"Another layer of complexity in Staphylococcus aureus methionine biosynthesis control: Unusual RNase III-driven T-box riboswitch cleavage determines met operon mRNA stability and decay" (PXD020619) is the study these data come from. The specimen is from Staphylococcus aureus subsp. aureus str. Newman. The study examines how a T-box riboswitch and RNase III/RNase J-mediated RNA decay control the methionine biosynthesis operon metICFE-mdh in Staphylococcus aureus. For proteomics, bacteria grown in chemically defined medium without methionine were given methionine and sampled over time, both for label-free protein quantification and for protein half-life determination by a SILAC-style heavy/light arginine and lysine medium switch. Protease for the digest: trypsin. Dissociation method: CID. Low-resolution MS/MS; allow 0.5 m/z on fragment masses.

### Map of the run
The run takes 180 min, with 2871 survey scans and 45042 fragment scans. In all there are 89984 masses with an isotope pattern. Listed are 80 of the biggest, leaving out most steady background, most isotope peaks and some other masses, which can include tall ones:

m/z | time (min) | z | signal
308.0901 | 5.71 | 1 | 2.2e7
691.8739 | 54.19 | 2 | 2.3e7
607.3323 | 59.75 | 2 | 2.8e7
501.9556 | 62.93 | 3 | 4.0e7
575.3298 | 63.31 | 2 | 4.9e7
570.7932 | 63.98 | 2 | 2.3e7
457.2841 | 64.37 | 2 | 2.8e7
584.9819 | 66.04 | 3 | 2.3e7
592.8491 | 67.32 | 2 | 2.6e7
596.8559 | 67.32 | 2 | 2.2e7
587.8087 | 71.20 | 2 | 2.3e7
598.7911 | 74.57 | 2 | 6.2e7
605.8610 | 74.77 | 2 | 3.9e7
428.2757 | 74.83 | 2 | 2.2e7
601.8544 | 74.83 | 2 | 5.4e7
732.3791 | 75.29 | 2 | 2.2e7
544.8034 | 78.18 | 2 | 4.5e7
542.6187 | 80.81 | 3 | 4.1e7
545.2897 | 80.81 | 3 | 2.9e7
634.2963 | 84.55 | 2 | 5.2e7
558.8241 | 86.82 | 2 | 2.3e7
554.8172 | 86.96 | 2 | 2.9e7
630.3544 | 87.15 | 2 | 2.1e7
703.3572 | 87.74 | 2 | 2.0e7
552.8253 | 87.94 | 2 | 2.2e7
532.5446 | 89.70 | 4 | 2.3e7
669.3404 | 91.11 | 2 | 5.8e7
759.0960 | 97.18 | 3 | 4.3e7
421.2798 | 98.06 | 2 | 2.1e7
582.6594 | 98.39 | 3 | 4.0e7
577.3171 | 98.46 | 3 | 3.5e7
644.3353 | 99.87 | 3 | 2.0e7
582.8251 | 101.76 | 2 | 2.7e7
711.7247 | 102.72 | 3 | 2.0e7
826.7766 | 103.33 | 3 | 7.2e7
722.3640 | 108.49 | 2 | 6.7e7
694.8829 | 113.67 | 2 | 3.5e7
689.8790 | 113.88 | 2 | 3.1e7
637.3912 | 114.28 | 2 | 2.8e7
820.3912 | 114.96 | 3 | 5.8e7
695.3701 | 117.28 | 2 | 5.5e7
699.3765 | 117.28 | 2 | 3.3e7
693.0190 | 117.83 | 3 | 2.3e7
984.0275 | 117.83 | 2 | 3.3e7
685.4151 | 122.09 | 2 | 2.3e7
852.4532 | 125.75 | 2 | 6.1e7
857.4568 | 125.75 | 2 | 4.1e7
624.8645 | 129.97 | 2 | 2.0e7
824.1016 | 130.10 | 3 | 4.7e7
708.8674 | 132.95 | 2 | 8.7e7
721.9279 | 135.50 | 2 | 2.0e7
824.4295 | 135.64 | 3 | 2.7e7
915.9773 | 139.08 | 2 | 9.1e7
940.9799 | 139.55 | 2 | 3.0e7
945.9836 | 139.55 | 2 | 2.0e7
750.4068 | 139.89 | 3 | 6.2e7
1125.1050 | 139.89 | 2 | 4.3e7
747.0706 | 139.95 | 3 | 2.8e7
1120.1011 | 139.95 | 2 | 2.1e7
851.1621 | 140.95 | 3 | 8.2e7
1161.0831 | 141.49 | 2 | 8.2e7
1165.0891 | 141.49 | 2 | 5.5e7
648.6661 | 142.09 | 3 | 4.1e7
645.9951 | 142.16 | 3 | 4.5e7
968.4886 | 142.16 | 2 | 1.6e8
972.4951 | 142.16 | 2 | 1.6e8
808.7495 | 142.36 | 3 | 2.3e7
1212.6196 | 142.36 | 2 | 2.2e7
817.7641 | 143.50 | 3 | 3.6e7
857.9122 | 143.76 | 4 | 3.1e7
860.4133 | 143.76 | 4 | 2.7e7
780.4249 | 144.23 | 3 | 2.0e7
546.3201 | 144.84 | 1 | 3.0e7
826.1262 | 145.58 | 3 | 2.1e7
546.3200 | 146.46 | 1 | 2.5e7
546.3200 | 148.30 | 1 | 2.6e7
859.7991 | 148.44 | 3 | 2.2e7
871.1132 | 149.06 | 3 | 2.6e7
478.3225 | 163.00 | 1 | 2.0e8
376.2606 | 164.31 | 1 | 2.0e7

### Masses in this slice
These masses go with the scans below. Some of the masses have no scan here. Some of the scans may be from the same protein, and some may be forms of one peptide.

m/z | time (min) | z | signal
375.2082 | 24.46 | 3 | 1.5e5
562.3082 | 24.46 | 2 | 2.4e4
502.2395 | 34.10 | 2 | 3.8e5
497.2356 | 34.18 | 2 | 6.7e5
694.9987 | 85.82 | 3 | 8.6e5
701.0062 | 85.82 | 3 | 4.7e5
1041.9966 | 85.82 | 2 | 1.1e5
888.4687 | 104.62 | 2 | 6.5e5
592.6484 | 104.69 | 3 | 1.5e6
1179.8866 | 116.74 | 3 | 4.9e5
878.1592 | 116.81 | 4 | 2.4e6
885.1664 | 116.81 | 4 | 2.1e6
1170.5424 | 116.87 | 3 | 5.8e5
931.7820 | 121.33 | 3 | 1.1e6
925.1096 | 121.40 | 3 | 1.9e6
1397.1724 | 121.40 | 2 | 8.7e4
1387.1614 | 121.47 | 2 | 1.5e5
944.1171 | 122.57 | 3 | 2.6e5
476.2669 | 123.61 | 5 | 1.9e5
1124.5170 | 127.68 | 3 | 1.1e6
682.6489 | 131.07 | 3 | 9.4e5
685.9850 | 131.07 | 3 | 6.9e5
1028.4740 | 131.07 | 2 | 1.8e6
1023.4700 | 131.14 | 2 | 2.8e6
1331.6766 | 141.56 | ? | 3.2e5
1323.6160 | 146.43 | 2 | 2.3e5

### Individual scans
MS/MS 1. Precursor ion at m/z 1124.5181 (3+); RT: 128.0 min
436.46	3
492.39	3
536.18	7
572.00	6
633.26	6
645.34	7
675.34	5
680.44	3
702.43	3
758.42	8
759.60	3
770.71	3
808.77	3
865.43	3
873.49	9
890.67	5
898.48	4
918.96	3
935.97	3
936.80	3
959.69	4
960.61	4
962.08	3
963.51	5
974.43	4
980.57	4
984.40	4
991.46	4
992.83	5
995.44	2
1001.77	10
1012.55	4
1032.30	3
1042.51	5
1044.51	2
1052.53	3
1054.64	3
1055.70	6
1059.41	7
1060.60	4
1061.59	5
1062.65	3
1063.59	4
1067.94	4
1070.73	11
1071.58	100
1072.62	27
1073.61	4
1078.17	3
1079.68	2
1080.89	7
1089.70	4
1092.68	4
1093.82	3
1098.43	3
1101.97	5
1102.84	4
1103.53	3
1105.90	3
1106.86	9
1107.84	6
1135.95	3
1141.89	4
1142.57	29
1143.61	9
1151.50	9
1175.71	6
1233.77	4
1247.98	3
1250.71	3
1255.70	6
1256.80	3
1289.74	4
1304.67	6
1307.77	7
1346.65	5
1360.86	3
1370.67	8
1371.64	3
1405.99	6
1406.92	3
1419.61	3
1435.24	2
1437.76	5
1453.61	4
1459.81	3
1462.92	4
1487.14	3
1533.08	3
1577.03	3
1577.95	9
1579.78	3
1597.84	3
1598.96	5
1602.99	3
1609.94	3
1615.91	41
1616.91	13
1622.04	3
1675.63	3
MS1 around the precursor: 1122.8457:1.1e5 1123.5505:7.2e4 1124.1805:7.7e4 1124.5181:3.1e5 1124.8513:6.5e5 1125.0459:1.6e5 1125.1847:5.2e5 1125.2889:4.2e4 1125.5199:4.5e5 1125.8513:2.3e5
Matched peaks:
645.34  y5
758.42  y6 +L
873.49  y7 +D
974.43  y8 +T
1071.58  y9 +P
1142.57  y10 +A
1255.70  y11 +L
1370.67  y12 +D
1346.65  y24++
680.44  b6
1233.77  b11
1462.92  b13 +ND
1577.95  b14 +D
1001.77  b18++
1151.50  b21++ +DLA
1307.77  b24++ +PTD
1106.86  b20-H2O++
759.60  y6 13C
1072.62  y9 13C
1143.61  y10 13C
1256.80  y11 13C
1371.64  y12 13C
Putative IDs:
* LDEK(+8)GEPTLELNDDGGYFDLAPTDLGENC(cam)R(+10) - almost certain
Source protein: Glutamine synthetase (glnA, P0A040)

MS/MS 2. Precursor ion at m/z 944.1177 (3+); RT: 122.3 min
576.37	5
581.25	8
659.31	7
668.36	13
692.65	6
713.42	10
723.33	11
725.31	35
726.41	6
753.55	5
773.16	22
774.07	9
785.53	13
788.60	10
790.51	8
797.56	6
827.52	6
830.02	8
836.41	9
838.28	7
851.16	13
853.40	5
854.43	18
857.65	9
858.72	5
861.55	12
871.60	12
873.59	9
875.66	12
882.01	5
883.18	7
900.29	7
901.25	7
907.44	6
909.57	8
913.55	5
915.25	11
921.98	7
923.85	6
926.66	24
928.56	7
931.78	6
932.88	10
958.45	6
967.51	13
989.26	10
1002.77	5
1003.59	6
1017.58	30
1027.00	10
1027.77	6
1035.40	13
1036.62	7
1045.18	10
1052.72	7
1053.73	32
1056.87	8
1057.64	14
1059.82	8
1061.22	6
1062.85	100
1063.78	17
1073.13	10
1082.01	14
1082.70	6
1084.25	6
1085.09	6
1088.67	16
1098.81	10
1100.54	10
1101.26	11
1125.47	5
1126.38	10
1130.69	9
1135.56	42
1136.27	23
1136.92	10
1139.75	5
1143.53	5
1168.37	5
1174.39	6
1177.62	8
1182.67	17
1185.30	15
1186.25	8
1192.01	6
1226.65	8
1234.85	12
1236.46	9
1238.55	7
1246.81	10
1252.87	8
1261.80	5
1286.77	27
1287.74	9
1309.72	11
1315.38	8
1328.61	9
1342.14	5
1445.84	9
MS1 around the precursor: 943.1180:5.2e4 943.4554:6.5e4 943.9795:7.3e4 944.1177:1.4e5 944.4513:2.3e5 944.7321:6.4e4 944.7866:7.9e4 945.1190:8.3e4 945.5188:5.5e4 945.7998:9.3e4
Matched peaks:
581.25  y4
668.36  y5 +S
725.31  y6 +G
854.43  y7 +E
967.51  y8 +L
1130.69  y9 +Y
773.16  y13++
1059.82  y18++
713.42  b6
1052.72  b9 +PEL
1139.75  b10 +S
1286.77  b11 +F
785.53  b14++ +PAD
851.16  b15++ +M
989.26  b17++ +YL
1053.73  b18++ +E
1082.01  b19++ +G
1328.61  b23++
836.41  y7-H2O
1073.13  b19-H2O++
726.41  y6 13C
1287.74  b11 13C
Putative IDs:
* (cam)-GVLETRPELSFPADMYLEGSDQYR - about even
Source protein: Isoleucine--tRNA ligase (ileS, A6QG93), if the peptide is right

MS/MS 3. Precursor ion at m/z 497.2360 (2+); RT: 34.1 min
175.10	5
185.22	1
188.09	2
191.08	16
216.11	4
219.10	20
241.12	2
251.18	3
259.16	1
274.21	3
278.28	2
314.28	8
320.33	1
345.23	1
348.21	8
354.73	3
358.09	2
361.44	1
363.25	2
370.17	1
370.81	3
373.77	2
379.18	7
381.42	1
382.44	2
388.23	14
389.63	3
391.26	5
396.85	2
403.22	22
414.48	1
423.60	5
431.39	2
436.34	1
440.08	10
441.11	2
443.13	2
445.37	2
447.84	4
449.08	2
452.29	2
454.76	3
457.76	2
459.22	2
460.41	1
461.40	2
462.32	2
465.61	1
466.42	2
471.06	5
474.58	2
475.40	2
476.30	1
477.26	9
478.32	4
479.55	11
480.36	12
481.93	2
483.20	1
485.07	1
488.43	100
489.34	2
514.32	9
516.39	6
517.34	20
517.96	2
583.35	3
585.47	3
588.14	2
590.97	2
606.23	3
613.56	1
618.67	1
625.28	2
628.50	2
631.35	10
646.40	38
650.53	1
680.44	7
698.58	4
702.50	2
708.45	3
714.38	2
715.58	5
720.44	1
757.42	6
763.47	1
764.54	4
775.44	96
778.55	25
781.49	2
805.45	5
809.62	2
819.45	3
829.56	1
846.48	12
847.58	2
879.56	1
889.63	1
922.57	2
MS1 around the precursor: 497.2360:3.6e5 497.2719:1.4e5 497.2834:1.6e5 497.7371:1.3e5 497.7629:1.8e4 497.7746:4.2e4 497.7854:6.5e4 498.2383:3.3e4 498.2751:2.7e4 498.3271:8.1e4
Matched peaks:
175.10  y1 +R
274.21  y2 +V
517.34  y4 +EN
646.40  y5 +E
775.44  y6 +E
846.48  y7 +A
219.10  b2 +FA
348.21  b3 +E
477.26  b4 +E
606.23  b5 +E
819.45  b7 +NV
757.42  y6-H2O
459.22  b4-H2O
191.08  a2
388.23  y3 or y6++
488.43  p-H2O++
847.58  y7 13C
Putative IDs:
* FAEEENVR - almost certain
Source protein: Glutamine synthetase (glnA, P0A040)

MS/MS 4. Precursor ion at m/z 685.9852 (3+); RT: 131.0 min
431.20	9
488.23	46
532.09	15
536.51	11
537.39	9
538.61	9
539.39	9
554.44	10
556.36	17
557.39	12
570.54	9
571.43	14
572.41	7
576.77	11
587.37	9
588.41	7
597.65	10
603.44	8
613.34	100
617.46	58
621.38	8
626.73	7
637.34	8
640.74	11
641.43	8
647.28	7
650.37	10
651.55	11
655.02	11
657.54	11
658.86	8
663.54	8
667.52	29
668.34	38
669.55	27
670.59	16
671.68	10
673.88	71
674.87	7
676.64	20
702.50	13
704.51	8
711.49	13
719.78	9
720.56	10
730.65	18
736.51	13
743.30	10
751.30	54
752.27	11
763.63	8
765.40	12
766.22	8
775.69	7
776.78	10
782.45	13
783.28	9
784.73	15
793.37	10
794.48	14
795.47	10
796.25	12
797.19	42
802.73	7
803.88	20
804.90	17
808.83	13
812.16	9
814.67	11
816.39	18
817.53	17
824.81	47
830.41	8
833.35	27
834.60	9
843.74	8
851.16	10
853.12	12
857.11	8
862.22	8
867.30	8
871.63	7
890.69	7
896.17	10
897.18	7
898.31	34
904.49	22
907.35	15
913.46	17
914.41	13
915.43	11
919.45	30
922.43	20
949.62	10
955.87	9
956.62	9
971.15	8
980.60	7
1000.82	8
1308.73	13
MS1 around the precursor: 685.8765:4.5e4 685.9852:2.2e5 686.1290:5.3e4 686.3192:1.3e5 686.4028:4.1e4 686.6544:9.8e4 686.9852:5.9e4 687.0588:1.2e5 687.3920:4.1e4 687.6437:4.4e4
Matched peaks:
431.20  y3 +FVR(+10)
488.23  y4 +G
617.46  y5 +E
730.65  y6 +I
904.49  y8 +SS
743.30  y13++
922.43  y16++ +DNE
571.43  b5
702.50  b6 +M
833.35  b7 +M
980.60  b8 +F
576.77  b10++ +DG
720.56  b13++ +SSI
816.39  b7-NH3
Putative IDs:
* VLDNEMMFDGSSIEGFVR(+10) - almost certain
Source protein: Glutamine synthetase (glnA, P0A040)

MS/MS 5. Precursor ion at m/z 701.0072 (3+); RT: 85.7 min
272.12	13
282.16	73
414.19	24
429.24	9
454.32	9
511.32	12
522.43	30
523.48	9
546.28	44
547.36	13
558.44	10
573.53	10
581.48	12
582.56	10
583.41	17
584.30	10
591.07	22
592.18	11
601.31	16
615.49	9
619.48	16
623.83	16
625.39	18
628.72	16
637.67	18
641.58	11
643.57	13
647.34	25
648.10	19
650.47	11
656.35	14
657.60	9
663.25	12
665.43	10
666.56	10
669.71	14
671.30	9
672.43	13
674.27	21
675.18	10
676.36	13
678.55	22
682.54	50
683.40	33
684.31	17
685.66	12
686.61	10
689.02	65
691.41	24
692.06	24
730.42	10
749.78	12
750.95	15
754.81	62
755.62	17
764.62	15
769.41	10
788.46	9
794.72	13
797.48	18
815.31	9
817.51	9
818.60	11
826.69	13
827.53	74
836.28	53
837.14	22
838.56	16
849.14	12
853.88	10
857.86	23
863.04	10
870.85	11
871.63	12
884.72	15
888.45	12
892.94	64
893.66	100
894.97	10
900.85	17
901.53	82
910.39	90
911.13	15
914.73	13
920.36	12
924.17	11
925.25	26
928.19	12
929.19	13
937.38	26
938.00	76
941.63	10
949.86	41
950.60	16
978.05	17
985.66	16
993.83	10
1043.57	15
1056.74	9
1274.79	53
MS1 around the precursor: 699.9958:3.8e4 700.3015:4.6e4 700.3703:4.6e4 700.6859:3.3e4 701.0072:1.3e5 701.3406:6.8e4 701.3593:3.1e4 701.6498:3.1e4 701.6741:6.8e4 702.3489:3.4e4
Matched peaks:
282.16  y2 +PR(+10)
454.32  y4 +GD
583.41  y5 +E
730.42  y6 +F
827.53  y7 +P
985.66  y9 +GT
669.71  y12++ +K(+8)TD
938.00  y16++
764.62  b6
1274.79  b11
910.39  b16++
901.53  b16-H2O++
601.31  b5 or y11++
750.95  y13++ or b13-H2O++
Putative IDs:
* LIC(cam)DVYK(+8)TDGTPFEGDPR(+10) - almost certain
Source protein: Glutamine synthetase (glnA, P0A040)

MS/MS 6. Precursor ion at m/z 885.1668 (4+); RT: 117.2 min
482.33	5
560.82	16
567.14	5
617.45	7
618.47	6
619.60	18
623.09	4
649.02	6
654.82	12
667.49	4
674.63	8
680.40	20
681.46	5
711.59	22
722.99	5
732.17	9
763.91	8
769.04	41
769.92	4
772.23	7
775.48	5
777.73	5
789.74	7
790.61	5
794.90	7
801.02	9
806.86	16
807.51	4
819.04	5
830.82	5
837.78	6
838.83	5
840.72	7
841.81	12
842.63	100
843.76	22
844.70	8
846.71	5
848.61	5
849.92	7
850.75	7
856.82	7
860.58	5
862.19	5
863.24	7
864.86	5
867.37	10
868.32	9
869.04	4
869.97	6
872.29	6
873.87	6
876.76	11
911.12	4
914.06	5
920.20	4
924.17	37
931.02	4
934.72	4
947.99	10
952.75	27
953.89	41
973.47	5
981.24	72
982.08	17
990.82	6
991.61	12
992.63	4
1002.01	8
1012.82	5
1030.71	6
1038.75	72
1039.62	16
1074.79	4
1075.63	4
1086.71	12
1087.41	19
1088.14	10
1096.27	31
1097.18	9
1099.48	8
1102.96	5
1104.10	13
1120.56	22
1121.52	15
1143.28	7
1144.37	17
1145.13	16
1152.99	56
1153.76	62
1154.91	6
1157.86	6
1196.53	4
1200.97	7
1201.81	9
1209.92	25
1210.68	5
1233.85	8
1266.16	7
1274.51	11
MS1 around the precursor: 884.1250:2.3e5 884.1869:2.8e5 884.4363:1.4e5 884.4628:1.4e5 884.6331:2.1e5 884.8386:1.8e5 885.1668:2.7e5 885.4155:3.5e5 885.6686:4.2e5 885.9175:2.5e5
Matched peaks:
619.60  y10++
711.59  y12++ +LA
842.63  y14++ +FD
924.17  y15++ +Y
952.75  y16++ +G
981.24  y17++ +G
1038.75  y18++ +D
1096.27  y19++ +D
1152.99  y20++ +N
1209.92  y21++ +L
806.86  y21+++
1274.51  y22++ +E
953.89  y25+++ +PTL
1104.10  y29+++
680.40  b6
991.61  b9 +PTL
1120.56  b10 +E
560.82  b10++
674.63  b12++ +LN
732.17  b13++ +D
769.04  y13++ or y20+++
681.46  b6 13C
992.63  b9 13C
1121.52  b10 13C
Putative IDs:
* LDEK(+8)GEPTLELNDDGGYFDLAPTDLGENC(cam)R(+10)R(+10) - almost certain
Source protein: Glutamine synthetase (glnA, P0A040)

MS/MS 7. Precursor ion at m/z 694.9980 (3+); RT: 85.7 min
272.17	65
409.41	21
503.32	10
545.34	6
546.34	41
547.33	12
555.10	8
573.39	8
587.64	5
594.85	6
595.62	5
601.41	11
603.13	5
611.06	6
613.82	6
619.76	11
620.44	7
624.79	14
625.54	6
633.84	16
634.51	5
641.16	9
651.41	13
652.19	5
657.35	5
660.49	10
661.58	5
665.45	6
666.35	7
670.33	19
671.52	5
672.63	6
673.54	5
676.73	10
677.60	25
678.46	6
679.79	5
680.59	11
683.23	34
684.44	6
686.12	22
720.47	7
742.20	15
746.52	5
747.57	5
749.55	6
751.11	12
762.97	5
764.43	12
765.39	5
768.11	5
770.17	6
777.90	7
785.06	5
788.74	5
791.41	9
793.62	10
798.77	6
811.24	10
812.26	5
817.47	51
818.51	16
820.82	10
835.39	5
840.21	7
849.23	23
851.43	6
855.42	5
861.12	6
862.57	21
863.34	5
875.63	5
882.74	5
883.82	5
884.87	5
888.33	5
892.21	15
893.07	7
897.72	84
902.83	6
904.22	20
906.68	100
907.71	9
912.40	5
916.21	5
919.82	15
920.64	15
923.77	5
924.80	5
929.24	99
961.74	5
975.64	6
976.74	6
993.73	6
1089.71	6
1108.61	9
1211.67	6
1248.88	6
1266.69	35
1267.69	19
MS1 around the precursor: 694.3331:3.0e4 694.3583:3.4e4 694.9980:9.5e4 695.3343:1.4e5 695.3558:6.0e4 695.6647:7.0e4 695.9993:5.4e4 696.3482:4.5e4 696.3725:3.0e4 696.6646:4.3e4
Compared with scan 5, the neutral mass is about 18.03 Da lighter. Shared peaks include scan 5's b6. Shifted by that mass, divided by the ion's charge: scan 5's y12++ to 660.49, y16++ to 929.24.
Matched peaks:
272.17  y2 +PR
720.47  y6
817.47  y7 +P
409.41  y7++
660.49  y12++
742.20  y13++ +Y
791.41  y14++ +V
929.24  y16++ +C(cam)D
619.76  y16+++
601.41  b5
764.43  b6 +Y
1108.61  b9 +KTD
1266.69  b11 +GT
633.84  b11++
820.82  b14++ +PFE
906.68  b16++ +GD
897.72  b16-H2O++
573.39  y5 or a5
651.41  y12-H2O++ or y17-H2O+++
849.23  y15++ or b15++
765.39  b6 13C
818.51  y7 13C
1267.69  b11 13C
Putative IDs:
* LIC(cam)DVYKTDGTPFEGDPR - almost certain
Source protein: Glutamine synthetase (glnA, P0A040)

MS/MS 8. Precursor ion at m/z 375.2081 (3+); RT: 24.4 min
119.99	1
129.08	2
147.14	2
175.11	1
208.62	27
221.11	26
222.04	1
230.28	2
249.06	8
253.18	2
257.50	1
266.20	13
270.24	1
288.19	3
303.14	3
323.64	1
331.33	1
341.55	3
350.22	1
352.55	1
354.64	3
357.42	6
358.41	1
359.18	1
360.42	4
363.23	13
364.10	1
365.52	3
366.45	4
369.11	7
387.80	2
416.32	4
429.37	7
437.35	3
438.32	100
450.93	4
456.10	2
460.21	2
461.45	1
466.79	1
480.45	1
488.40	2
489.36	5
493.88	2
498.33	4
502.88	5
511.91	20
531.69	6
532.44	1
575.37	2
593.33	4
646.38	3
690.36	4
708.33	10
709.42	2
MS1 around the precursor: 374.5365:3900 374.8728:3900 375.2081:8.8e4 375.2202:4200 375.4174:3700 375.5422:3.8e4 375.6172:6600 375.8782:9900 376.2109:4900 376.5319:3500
Matched peaks:
147.14  y1 +K
303.14  y2 +R
416.32  y3 +I
208.62  y3++
266.20  y4++ +D
646.38  y5 +D
387.80  y6++ +K
438.32  y7++ +T
511.91  y8++ +F
249.06  b2 +TF
593.33  b5 +TKD
708.33  b6 +D
354.64  b6++
489.36  b8++ +IR
129.08  y1-H2O
690.36  b6-H2O
221.11  a2
709.42  b6 13C
Putative IDs:
* TFTKDDIRK - almost certain
Source protein: Glutamine synthetase (glnA, P0A040)

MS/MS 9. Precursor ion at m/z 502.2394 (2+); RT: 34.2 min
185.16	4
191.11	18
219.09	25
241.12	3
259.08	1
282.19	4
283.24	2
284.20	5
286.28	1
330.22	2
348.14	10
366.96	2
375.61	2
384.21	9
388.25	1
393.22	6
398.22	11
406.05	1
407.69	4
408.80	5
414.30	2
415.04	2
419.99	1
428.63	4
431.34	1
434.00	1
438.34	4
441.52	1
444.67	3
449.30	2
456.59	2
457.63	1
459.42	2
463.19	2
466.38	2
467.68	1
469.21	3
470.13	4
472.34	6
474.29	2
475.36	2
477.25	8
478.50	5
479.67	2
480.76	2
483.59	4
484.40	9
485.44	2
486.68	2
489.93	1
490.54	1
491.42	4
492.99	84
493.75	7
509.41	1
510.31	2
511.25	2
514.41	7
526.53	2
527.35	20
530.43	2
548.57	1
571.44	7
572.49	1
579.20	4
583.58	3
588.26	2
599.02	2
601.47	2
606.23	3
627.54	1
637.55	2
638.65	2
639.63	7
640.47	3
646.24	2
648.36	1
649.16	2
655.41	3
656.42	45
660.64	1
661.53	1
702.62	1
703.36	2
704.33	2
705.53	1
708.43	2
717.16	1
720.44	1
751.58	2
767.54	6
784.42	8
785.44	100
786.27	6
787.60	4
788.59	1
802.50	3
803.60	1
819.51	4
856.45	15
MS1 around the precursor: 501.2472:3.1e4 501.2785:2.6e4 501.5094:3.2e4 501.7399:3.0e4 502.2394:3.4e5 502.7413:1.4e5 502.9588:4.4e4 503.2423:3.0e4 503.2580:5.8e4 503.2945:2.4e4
Compared with scan 3, the neutral mass is about 10.01 Da heavier. The peaks in common include scan 3's b2, b3, b4, b5 and b7. Moved by the same mass: that scan's y1 to 185.16, y2 to 284.20, y4 to 527.35, y5 to 656.42, y6 to 785.44.
Matched peaks:
185.16  y1 +R(+10)
284.20  y2 +V
398.22  y3 +N
527.35  y4 +E
656.42  y5 +E
785.44  y6 +E
393.22  y6++
856.45  y7 +A
219.09  b2 +FA
348.14  b3 +E
477.25  b4 +E
606.23  b5 +E
819.51  b7 +NV
384.21  y6-H2O++
588.26  b5-H2O
703.36  b6-NH3
191.11  a2
492.99  p-H2O++
786.27  y6 13C
Putative IDs:
* FAEEENVR(+10) - almost certain
Source protein: Glutamine synthetase (glnA, P0A040)

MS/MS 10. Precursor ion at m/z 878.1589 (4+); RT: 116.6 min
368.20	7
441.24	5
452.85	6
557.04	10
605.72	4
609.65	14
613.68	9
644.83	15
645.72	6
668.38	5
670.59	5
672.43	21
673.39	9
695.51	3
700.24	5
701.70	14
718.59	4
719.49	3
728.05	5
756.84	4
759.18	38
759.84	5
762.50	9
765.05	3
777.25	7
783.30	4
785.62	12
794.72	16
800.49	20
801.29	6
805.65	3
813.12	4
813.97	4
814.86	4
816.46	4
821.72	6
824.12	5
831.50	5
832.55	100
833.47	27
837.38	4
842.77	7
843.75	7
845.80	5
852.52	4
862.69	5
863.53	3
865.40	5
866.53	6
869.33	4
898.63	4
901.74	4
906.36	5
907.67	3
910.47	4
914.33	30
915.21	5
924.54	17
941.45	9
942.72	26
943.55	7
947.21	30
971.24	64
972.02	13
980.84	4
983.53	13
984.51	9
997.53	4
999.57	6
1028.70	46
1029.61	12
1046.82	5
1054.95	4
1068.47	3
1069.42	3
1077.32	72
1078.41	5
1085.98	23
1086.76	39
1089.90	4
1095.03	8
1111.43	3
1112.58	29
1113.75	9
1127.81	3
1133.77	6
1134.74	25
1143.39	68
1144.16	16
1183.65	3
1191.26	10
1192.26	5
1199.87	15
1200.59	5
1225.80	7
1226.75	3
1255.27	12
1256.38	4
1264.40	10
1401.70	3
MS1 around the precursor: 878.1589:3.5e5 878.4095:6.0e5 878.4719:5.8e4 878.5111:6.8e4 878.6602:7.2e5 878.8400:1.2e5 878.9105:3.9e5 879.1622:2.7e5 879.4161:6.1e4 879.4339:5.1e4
Matched peaks:
644.83  y11++
1401.70  y12 +L
701.70  y12++
759.18  y13++ +D
832.55  y14++ +F
914.33  y15++ +Y
942.72  y16++ +G
971.24  y17++ +G
1028.70  y18++ +D
1085.98  y19++ +D
1143.39  y20++ +N
762.50  y20+++
1199.87  y21++ +L
1264.40  y22++ +E
947.21  y25+++ +PTL
672.43  b6
983.53  b9 +PTL
1112.58  b10 +E
557.04  b10++
1225.80  b11 +L
613.68  b11++
785.62  b14++ +NDD
997.53  b18++
1255.27  y22-H2O++
609.65  y10++ or y15+++
673.39  b6 13C
984.51  b9 13C
1113.75  b10 13C
1226.75  b11 13C
Putative IDs:
* LDEKGEPTLELNDDGGYFDLAPTDLGENC(cam)RR - almost certain
Source protein: Glutamine synthetase (glnA, P0A040)

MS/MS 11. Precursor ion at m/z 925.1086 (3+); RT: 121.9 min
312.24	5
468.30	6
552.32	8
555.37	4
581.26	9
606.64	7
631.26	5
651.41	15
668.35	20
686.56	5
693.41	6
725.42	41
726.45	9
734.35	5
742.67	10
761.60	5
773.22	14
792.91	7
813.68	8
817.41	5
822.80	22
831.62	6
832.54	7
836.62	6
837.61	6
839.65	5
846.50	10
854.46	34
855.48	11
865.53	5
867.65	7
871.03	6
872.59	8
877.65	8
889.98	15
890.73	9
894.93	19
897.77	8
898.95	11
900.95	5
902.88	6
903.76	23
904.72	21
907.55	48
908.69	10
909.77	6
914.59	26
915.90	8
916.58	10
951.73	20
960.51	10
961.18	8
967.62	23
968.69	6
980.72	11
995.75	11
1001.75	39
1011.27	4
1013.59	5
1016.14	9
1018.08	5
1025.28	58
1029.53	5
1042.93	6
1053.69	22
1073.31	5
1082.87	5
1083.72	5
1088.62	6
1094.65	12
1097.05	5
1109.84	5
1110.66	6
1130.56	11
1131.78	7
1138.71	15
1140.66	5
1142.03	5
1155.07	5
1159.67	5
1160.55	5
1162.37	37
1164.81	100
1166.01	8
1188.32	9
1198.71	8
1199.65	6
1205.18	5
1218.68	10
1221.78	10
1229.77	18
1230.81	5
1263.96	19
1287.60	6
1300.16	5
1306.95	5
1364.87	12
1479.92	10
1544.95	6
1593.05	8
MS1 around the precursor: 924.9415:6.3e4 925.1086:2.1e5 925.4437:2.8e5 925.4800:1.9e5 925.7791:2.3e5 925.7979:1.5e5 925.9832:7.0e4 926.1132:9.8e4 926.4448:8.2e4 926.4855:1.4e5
Matched peaks:
581.26  y4
668.35  y5 +S
725.42  y6 +G
854.46  y7 +E
1130.56  y9 +YL
773.22  y13++
846.50  y14++ +F
889.98  y15++ +S
1011.27  y17++ +EL
1188.32  y20++ +TRP
995.75  b9
1229.77  b11 +SF
822.80  b15++
960.51  b17++ +YL
1025.28  b18++ +E
1053.69  b19++ +G
1097.05  b20++ +S
1218.68  b22++ +DQ
651.41  y5-NH3
865.53  b8-NH3
894.93  b16-H2O++
951.73  b17-H2O++
1016.14  b18-H2O++
967.62  y8 or a9
726.45  y6 13C
855.48  y7 13C
1230.81  b11 13C
Putative IDs:
* GVLETRPELSFPADMYLEGSDQYR - almost certain
Source protein: Isoleucine--tRNA ligase (ileS, A6QG93)

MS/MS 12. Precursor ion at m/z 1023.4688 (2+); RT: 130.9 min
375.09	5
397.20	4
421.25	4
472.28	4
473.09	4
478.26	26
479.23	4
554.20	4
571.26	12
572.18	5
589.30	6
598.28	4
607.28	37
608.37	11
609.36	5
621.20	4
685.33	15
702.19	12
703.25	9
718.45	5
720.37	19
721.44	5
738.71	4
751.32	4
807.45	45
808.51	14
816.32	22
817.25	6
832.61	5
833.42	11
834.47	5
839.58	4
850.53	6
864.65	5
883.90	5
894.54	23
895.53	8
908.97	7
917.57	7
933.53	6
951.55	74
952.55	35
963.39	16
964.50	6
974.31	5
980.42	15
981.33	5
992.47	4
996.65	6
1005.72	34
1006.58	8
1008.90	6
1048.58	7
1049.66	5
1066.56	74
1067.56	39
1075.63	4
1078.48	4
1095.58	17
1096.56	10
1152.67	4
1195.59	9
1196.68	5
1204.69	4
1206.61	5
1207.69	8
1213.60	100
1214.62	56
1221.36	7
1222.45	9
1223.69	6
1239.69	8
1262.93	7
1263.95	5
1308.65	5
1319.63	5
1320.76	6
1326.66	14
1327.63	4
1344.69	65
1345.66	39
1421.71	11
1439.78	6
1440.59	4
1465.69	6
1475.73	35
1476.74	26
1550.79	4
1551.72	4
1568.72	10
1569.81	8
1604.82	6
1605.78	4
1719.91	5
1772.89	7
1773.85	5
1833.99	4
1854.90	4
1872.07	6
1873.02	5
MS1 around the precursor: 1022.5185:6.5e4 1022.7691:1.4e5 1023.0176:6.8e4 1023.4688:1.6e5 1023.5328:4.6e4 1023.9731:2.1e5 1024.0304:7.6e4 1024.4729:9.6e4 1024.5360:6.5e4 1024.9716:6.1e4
Compared with scan 4, the neutral mass is about 10.01 Da lighter. Recurring here: scan 4's b5, b6, b7 and b8. Shifted by that mass: scan 4's y3 to 421.25, y4 to 478.26, y5 to 607.28, y6 to 720.37, y8 to 894.54.
Matched peaks:
421.25  y3 +FVR
478.26  y4 +G
607.28  y5 +E
720.37  y6 +I
807.45  y7 +S
894.54  y8 +S
951.55  y9 +G
1066.56  y10 +D
1213.60  y11 +F
1344.69  y12 +M
1475.73  y13 +M
1604.82  y14 +E
917.57  y16++ +DN
571.26  b5
702.19  b6 +M
833.42  b7 +M
980.42  b8 +F
1095.58  b9 +D
1439.78  b13
1568.72  b14 +E
1772.89  b16 +GF
589.30  y5-H2O
933.53  y9-H2O
1048.58  y10-H2O
1195.59  y11-H2O
554.20  b5-NH3
685.33  b6-NH3
816.32  b7-NH3
963.39  b8-NH3
1078.48  b9-NH3
1222.45  b11-NH3
1308.65  b12-H2O
1421.71  b13-H2O
1550.79  b14-H2O
1854.90  b17-NH3
1326.66  y12-H2O or b12
479.23  y4 13C
572.18  b5 13C
608.37  y5 13C
721.44  y6 13C
808.51  y7 13C
817.25  b7-NH3 13C
834.47  b7 13C
895.53  y8 13C
952.55  y9 13C
964.50  b8-NH3 13C
981.33  b8 13C
1049.66  y10-H2O 13C
1067.56  y10 13C
1096.56  b9 13C
1196.68  y11-H2O 13C
1214.62  y11 13C
1345.66  y12 13C
1440.59  b13 13C
1476.74  y13 13C
1569.81  b14 13C
1605.78  y14 13C
1773.85  b16 13C
Putative IDs:
* VLDNEMMFDGSSIEGFVR - almost certain
Source protein: Glutamine synthetase (glnA, P0A040)

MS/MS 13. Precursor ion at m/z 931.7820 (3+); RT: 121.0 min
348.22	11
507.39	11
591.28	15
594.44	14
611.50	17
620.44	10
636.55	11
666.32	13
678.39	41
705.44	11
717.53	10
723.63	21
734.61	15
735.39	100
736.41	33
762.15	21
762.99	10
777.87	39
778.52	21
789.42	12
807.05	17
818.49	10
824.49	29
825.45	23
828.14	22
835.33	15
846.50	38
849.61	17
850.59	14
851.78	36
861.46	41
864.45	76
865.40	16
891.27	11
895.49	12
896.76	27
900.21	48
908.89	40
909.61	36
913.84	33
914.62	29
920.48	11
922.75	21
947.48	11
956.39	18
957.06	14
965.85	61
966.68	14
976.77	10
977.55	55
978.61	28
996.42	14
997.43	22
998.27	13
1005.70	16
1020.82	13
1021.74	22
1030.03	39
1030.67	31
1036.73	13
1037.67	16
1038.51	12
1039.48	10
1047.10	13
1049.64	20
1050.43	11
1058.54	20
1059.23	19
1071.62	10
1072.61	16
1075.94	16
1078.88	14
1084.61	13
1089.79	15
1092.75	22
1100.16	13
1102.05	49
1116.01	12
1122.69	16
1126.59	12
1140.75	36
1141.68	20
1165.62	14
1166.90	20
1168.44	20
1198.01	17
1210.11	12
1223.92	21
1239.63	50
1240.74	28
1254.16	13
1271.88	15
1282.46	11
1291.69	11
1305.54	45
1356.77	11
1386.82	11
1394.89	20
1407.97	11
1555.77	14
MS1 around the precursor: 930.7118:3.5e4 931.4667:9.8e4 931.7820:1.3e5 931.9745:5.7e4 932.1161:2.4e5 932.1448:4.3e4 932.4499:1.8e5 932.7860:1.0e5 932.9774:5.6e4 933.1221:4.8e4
Matched peaks:
348.22  y2 +YR(+10)
591.28  y4 +DQ
678.39  y5 +S
735.39  y6 +G
864.45  y7 +E
977.55  y8 +L
1140.75  y9 +Y
636.55  y10++ +M
777.87  y13++ +PAD
851.78  y14++ +F
1005.70  b9
1092.75  b10 +S
1239.63  b11 +F
620.44  b11++
762.15  b14++ +PAD
908.89  b16++ +MY
965.85  b17++ +L
1030.03  b18++ +E
1058.54  b19++ +G
1102.05  b20++ +S
1223.92  b22++ +DQ
1305.54  b23++ +Y
818.49  b15-H2O++
900.21  b16-H2O++
736.41  y6 13C
865.40  y7 13C
978.61  y8 13C
1141.68  y9 13C
1240.74  b11 13C
Putative IDs:
* GVLETR(+10)PELSFPADMYLEGSDQYR(+10) - almost certain
Source protein: Isoleucine--tRNA ligase (ileS, A6QG93)

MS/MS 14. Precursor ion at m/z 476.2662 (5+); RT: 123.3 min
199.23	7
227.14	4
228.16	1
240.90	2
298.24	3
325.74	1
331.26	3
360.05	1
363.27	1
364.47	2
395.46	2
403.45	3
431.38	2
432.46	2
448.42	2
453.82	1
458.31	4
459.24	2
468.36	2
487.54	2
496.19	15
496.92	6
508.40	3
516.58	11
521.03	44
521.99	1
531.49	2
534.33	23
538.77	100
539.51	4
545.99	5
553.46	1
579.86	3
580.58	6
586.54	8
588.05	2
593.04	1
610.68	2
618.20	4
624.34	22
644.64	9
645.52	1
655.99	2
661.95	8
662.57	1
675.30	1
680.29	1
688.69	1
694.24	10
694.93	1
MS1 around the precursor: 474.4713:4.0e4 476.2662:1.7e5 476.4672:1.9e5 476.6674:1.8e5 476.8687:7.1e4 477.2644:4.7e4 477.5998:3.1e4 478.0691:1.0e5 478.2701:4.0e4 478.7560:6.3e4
Matched peaks:
403.45  y7++
496.19  y8++ +W
545.99  y9++ +V
586.54  y15+++
624.34  y16+++ +L
661.95  y17+++ +I
227.14  b2 +LL
298.24  b3 +A
508.40  b5 +PI
579.86  b11++
644.64  b12++ +E
199.23  a2
694.24  b13++ or y18+++
Putative IDs:
* LLAPILVHTAEEVWSHTPHVK - almost certain
Source protein: Isoleucine--tRNA ligase (ileS, A6QG93)

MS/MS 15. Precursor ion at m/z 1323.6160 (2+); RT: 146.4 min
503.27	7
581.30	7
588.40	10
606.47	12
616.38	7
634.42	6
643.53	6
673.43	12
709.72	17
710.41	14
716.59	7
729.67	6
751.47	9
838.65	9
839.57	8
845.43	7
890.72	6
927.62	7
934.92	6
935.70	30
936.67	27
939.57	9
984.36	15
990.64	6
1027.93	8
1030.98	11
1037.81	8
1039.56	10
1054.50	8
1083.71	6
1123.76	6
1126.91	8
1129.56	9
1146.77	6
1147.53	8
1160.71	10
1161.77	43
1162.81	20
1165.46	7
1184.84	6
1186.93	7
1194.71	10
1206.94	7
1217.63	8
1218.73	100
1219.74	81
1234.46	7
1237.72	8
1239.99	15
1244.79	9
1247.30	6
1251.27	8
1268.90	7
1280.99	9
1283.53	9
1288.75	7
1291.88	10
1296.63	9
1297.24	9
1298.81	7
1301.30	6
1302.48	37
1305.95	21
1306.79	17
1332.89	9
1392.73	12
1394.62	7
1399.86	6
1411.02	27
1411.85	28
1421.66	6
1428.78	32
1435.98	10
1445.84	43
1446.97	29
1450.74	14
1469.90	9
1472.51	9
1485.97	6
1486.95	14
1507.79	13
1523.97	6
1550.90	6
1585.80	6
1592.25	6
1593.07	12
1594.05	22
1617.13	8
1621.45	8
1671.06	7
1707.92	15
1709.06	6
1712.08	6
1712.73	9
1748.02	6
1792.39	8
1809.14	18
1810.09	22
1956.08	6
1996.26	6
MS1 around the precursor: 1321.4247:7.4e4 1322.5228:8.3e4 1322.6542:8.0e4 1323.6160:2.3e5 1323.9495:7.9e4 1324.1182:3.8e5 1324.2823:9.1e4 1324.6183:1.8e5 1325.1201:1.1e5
Matched peaks:
709.72  y5
838.65  y6 +E
935.70  y7 +P
1161.77  y9 +PE
1218.73  y10 +G
1445.84  y12 +NL
1593.07  y13 +F
1707.92  y14 +D
1809.14  y15 +T
1956.08  y16 +F
634.42  b5
939.57  b8 +GFT
1054.50  b9 +D
1428.78  b12 +FNL
1485.97  b13 +G
1712.08  b15 +PE
1996.26  y17-NH3
503.27  b4-H2O
616.38  b5-H2O
673.43  b6-H2O
1298.81  b11-NH3
1411.85  b12-NH3
606.47  a5
1162.81  y9 13C
1219.74  y10 13C
1446.97  y12 13C
1709.06  y14 13C
1810.09  y15 13C
Putative IDs:
* EM(ox)EDLGFTDFNLGPEPEFFLFK(+8) - almost certain
Source protein: Glutamine synthetase (glnA, P0A040)

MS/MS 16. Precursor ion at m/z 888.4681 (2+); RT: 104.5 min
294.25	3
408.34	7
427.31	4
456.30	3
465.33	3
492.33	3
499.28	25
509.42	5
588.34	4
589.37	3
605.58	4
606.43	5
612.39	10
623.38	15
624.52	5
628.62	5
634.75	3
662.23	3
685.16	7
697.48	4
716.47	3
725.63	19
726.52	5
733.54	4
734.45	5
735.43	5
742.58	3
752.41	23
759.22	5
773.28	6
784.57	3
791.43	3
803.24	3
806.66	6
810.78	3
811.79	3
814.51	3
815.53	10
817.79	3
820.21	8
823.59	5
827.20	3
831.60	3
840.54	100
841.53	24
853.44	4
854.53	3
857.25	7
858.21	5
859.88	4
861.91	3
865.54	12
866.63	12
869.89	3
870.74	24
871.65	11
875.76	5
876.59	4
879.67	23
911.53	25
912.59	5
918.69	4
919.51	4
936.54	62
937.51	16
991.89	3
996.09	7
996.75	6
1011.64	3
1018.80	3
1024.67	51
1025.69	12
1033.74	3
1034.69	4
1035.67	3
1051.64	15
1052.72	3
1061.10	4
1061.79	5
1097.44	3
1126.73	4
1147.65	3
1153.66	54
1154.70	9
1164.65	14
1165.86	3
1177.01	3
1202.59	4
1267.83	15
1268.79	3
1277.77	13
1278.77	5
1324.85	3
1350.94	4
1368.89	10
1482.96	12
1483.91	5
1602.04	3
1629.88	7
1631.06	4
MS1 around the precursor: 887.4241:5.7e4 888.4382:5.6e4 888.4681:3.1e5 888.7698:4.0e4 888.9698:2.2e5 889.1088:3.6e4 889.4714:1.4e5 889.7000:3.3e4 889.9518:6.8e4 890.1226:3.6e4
Matched peaks:
294.25  y2 +FK
408.34  y3 +N
509.42  y4 +T
623.38  y5 +N
752.41  y6 +E
865.54  y7 +I
936.54  y8 +A
1051.64  y9 +D
1164.65  y10 +L
1277.77  y11 +I
499.28  b4
612.39  b5 +I
725.63  b6 +L
840.54  b7 +D
911.53  b8 +A
1024.67  b9 +I
1153.66  b10 +E
1267.83  b11 +N
1368.89  b12 +T
1482.96  b13 +N
1629.88  b14 +F
815.53  b14++
492.33  y4-NH3
606.43  y5-NH3
734.45  y6-H2O
735.43  y6-NH3
919.51  y8-NH3
1147.65  y10-NH3
823.59  b7-NH3
697.48  a6
879.67  p-H2O++
624.52  y5 13C
726.52  b6 13C
841.53  b7 13C
912.59  b8 13C
937.51  y8 13C
1025.69  b9 13C
1052.72  y9 13C
1154.70  b10 13C
1268.79  b11 13C
1278.77  y11 13C
1483.91  b13 13C
1631.06  b14 13C
Putative IDs:
* VRQDILDAIENTNFK - almost certain
Source protein: Isoleucine--tRNA ligase (ileS, A6QG93)

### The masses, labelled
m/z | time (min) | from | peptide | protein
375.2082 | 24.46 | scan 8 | TFTKDDIRK | glnA
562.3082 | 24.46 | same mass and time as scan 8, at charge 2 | TFTKDDIRK | glnA
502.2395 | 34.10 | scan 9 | FAEEENVR(+10) | glnA
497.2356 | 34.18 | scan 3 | FAEEENVR | glnA
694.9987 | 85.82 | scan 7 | LIC(cam)DVYKTDGTPFEGDPR | glnA
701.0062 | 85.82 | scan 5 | LIC(cam)DVYK(+8)TDGTPFEGDPR(+10) | glnA
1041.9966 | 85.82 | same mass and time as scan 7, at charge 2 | LIC(cam)DVYKTDGTPFEGDPR | glnA
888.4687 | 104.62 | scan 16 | VRQDILDAIENTNFK | ileS
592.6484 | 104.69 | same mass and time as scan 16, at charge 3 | VRQDILDAIENTNFK | ileS
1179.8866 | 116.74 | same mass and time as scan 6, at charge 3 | LDEK(+8)GEPTLELNDDGGYFDLAPTDLGENC(cam)R(+10)R(+10) | glnA
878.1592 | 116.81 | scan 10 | LDEKGEPTLELNDDGGYFDLAPTDLGENC(cam)RR | glnA
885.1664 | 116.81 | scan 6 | LDEK(+8)GEPTLELNDDGGYFDLAPTDLGENC(cam)R(+10)R(+10) | glnA
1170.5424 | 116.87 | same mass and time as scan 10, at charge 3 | LDEKGEPTLELNDDGGYFDLAPTDLGENC(cam)RR | glnA
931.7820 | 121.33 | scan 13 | GVLETR(+10)PELSFPADMYLEGSDQYR(+10) | ileS
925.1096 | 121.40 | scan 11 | GVLETRPELSFPADMYLEGSDQYR | ileS
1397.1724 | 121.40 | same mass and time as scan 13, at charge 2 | GVLETR(+10)PELSFPADMYLEGSDQYR(+10) | ileS
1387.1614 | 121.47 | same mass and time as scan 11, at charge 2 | GVLETRPELSFPADMYLEGSDQYR | ileS
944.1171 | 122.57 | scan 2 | (cam)-GVLETRPELSFPADMYLEGSDQYR (uncertain) | ileS, if the peptide is right
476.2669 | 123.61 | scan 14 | LLAPILVHTAEEVWSHTPHVK | ileS
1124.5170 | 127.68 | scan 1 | LDEK(+8)GEPTLELNDDGGYFDLAPTDLGENC(cam)R(+10) | glnA
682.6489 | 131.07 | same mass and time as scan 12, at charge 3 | VLDNEMMFDGSSIEGFVR | glnA
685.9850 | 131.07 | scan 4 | VLDNEMMFDGSSIEGFVR(+10) | glnA
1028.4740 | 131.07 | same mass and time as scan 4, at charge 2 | VLDNEMMFDGSSIEGFVR(+10) | glnA
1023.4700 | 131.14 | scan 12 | VLDNEMMFDGSSIEGFVR | glnA
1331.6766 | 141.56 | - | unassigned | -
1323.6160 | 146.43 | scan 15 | EM(ox)EDLGFTDFNLGPEPEFFLFK(+8) | glnA

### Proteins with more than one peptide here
- Scans 1, 3, 4, 5, 6, 7, 8, 9, 10, 12 and 15: 7 peptides of Glutamine synthetase (glnA, P0A040). These scans cover residues 5-21, 47-64, 94-111 and 120-172 of its 446 residues.
- Scans 11, 13, 14 and 16: 3 peptides of Isoleucine--tRNA ligase (ileS, A6QG93). These scans cover residues 419-433, 537-560 and 755-775 of its 917 residues. Scan 2 may belong here too.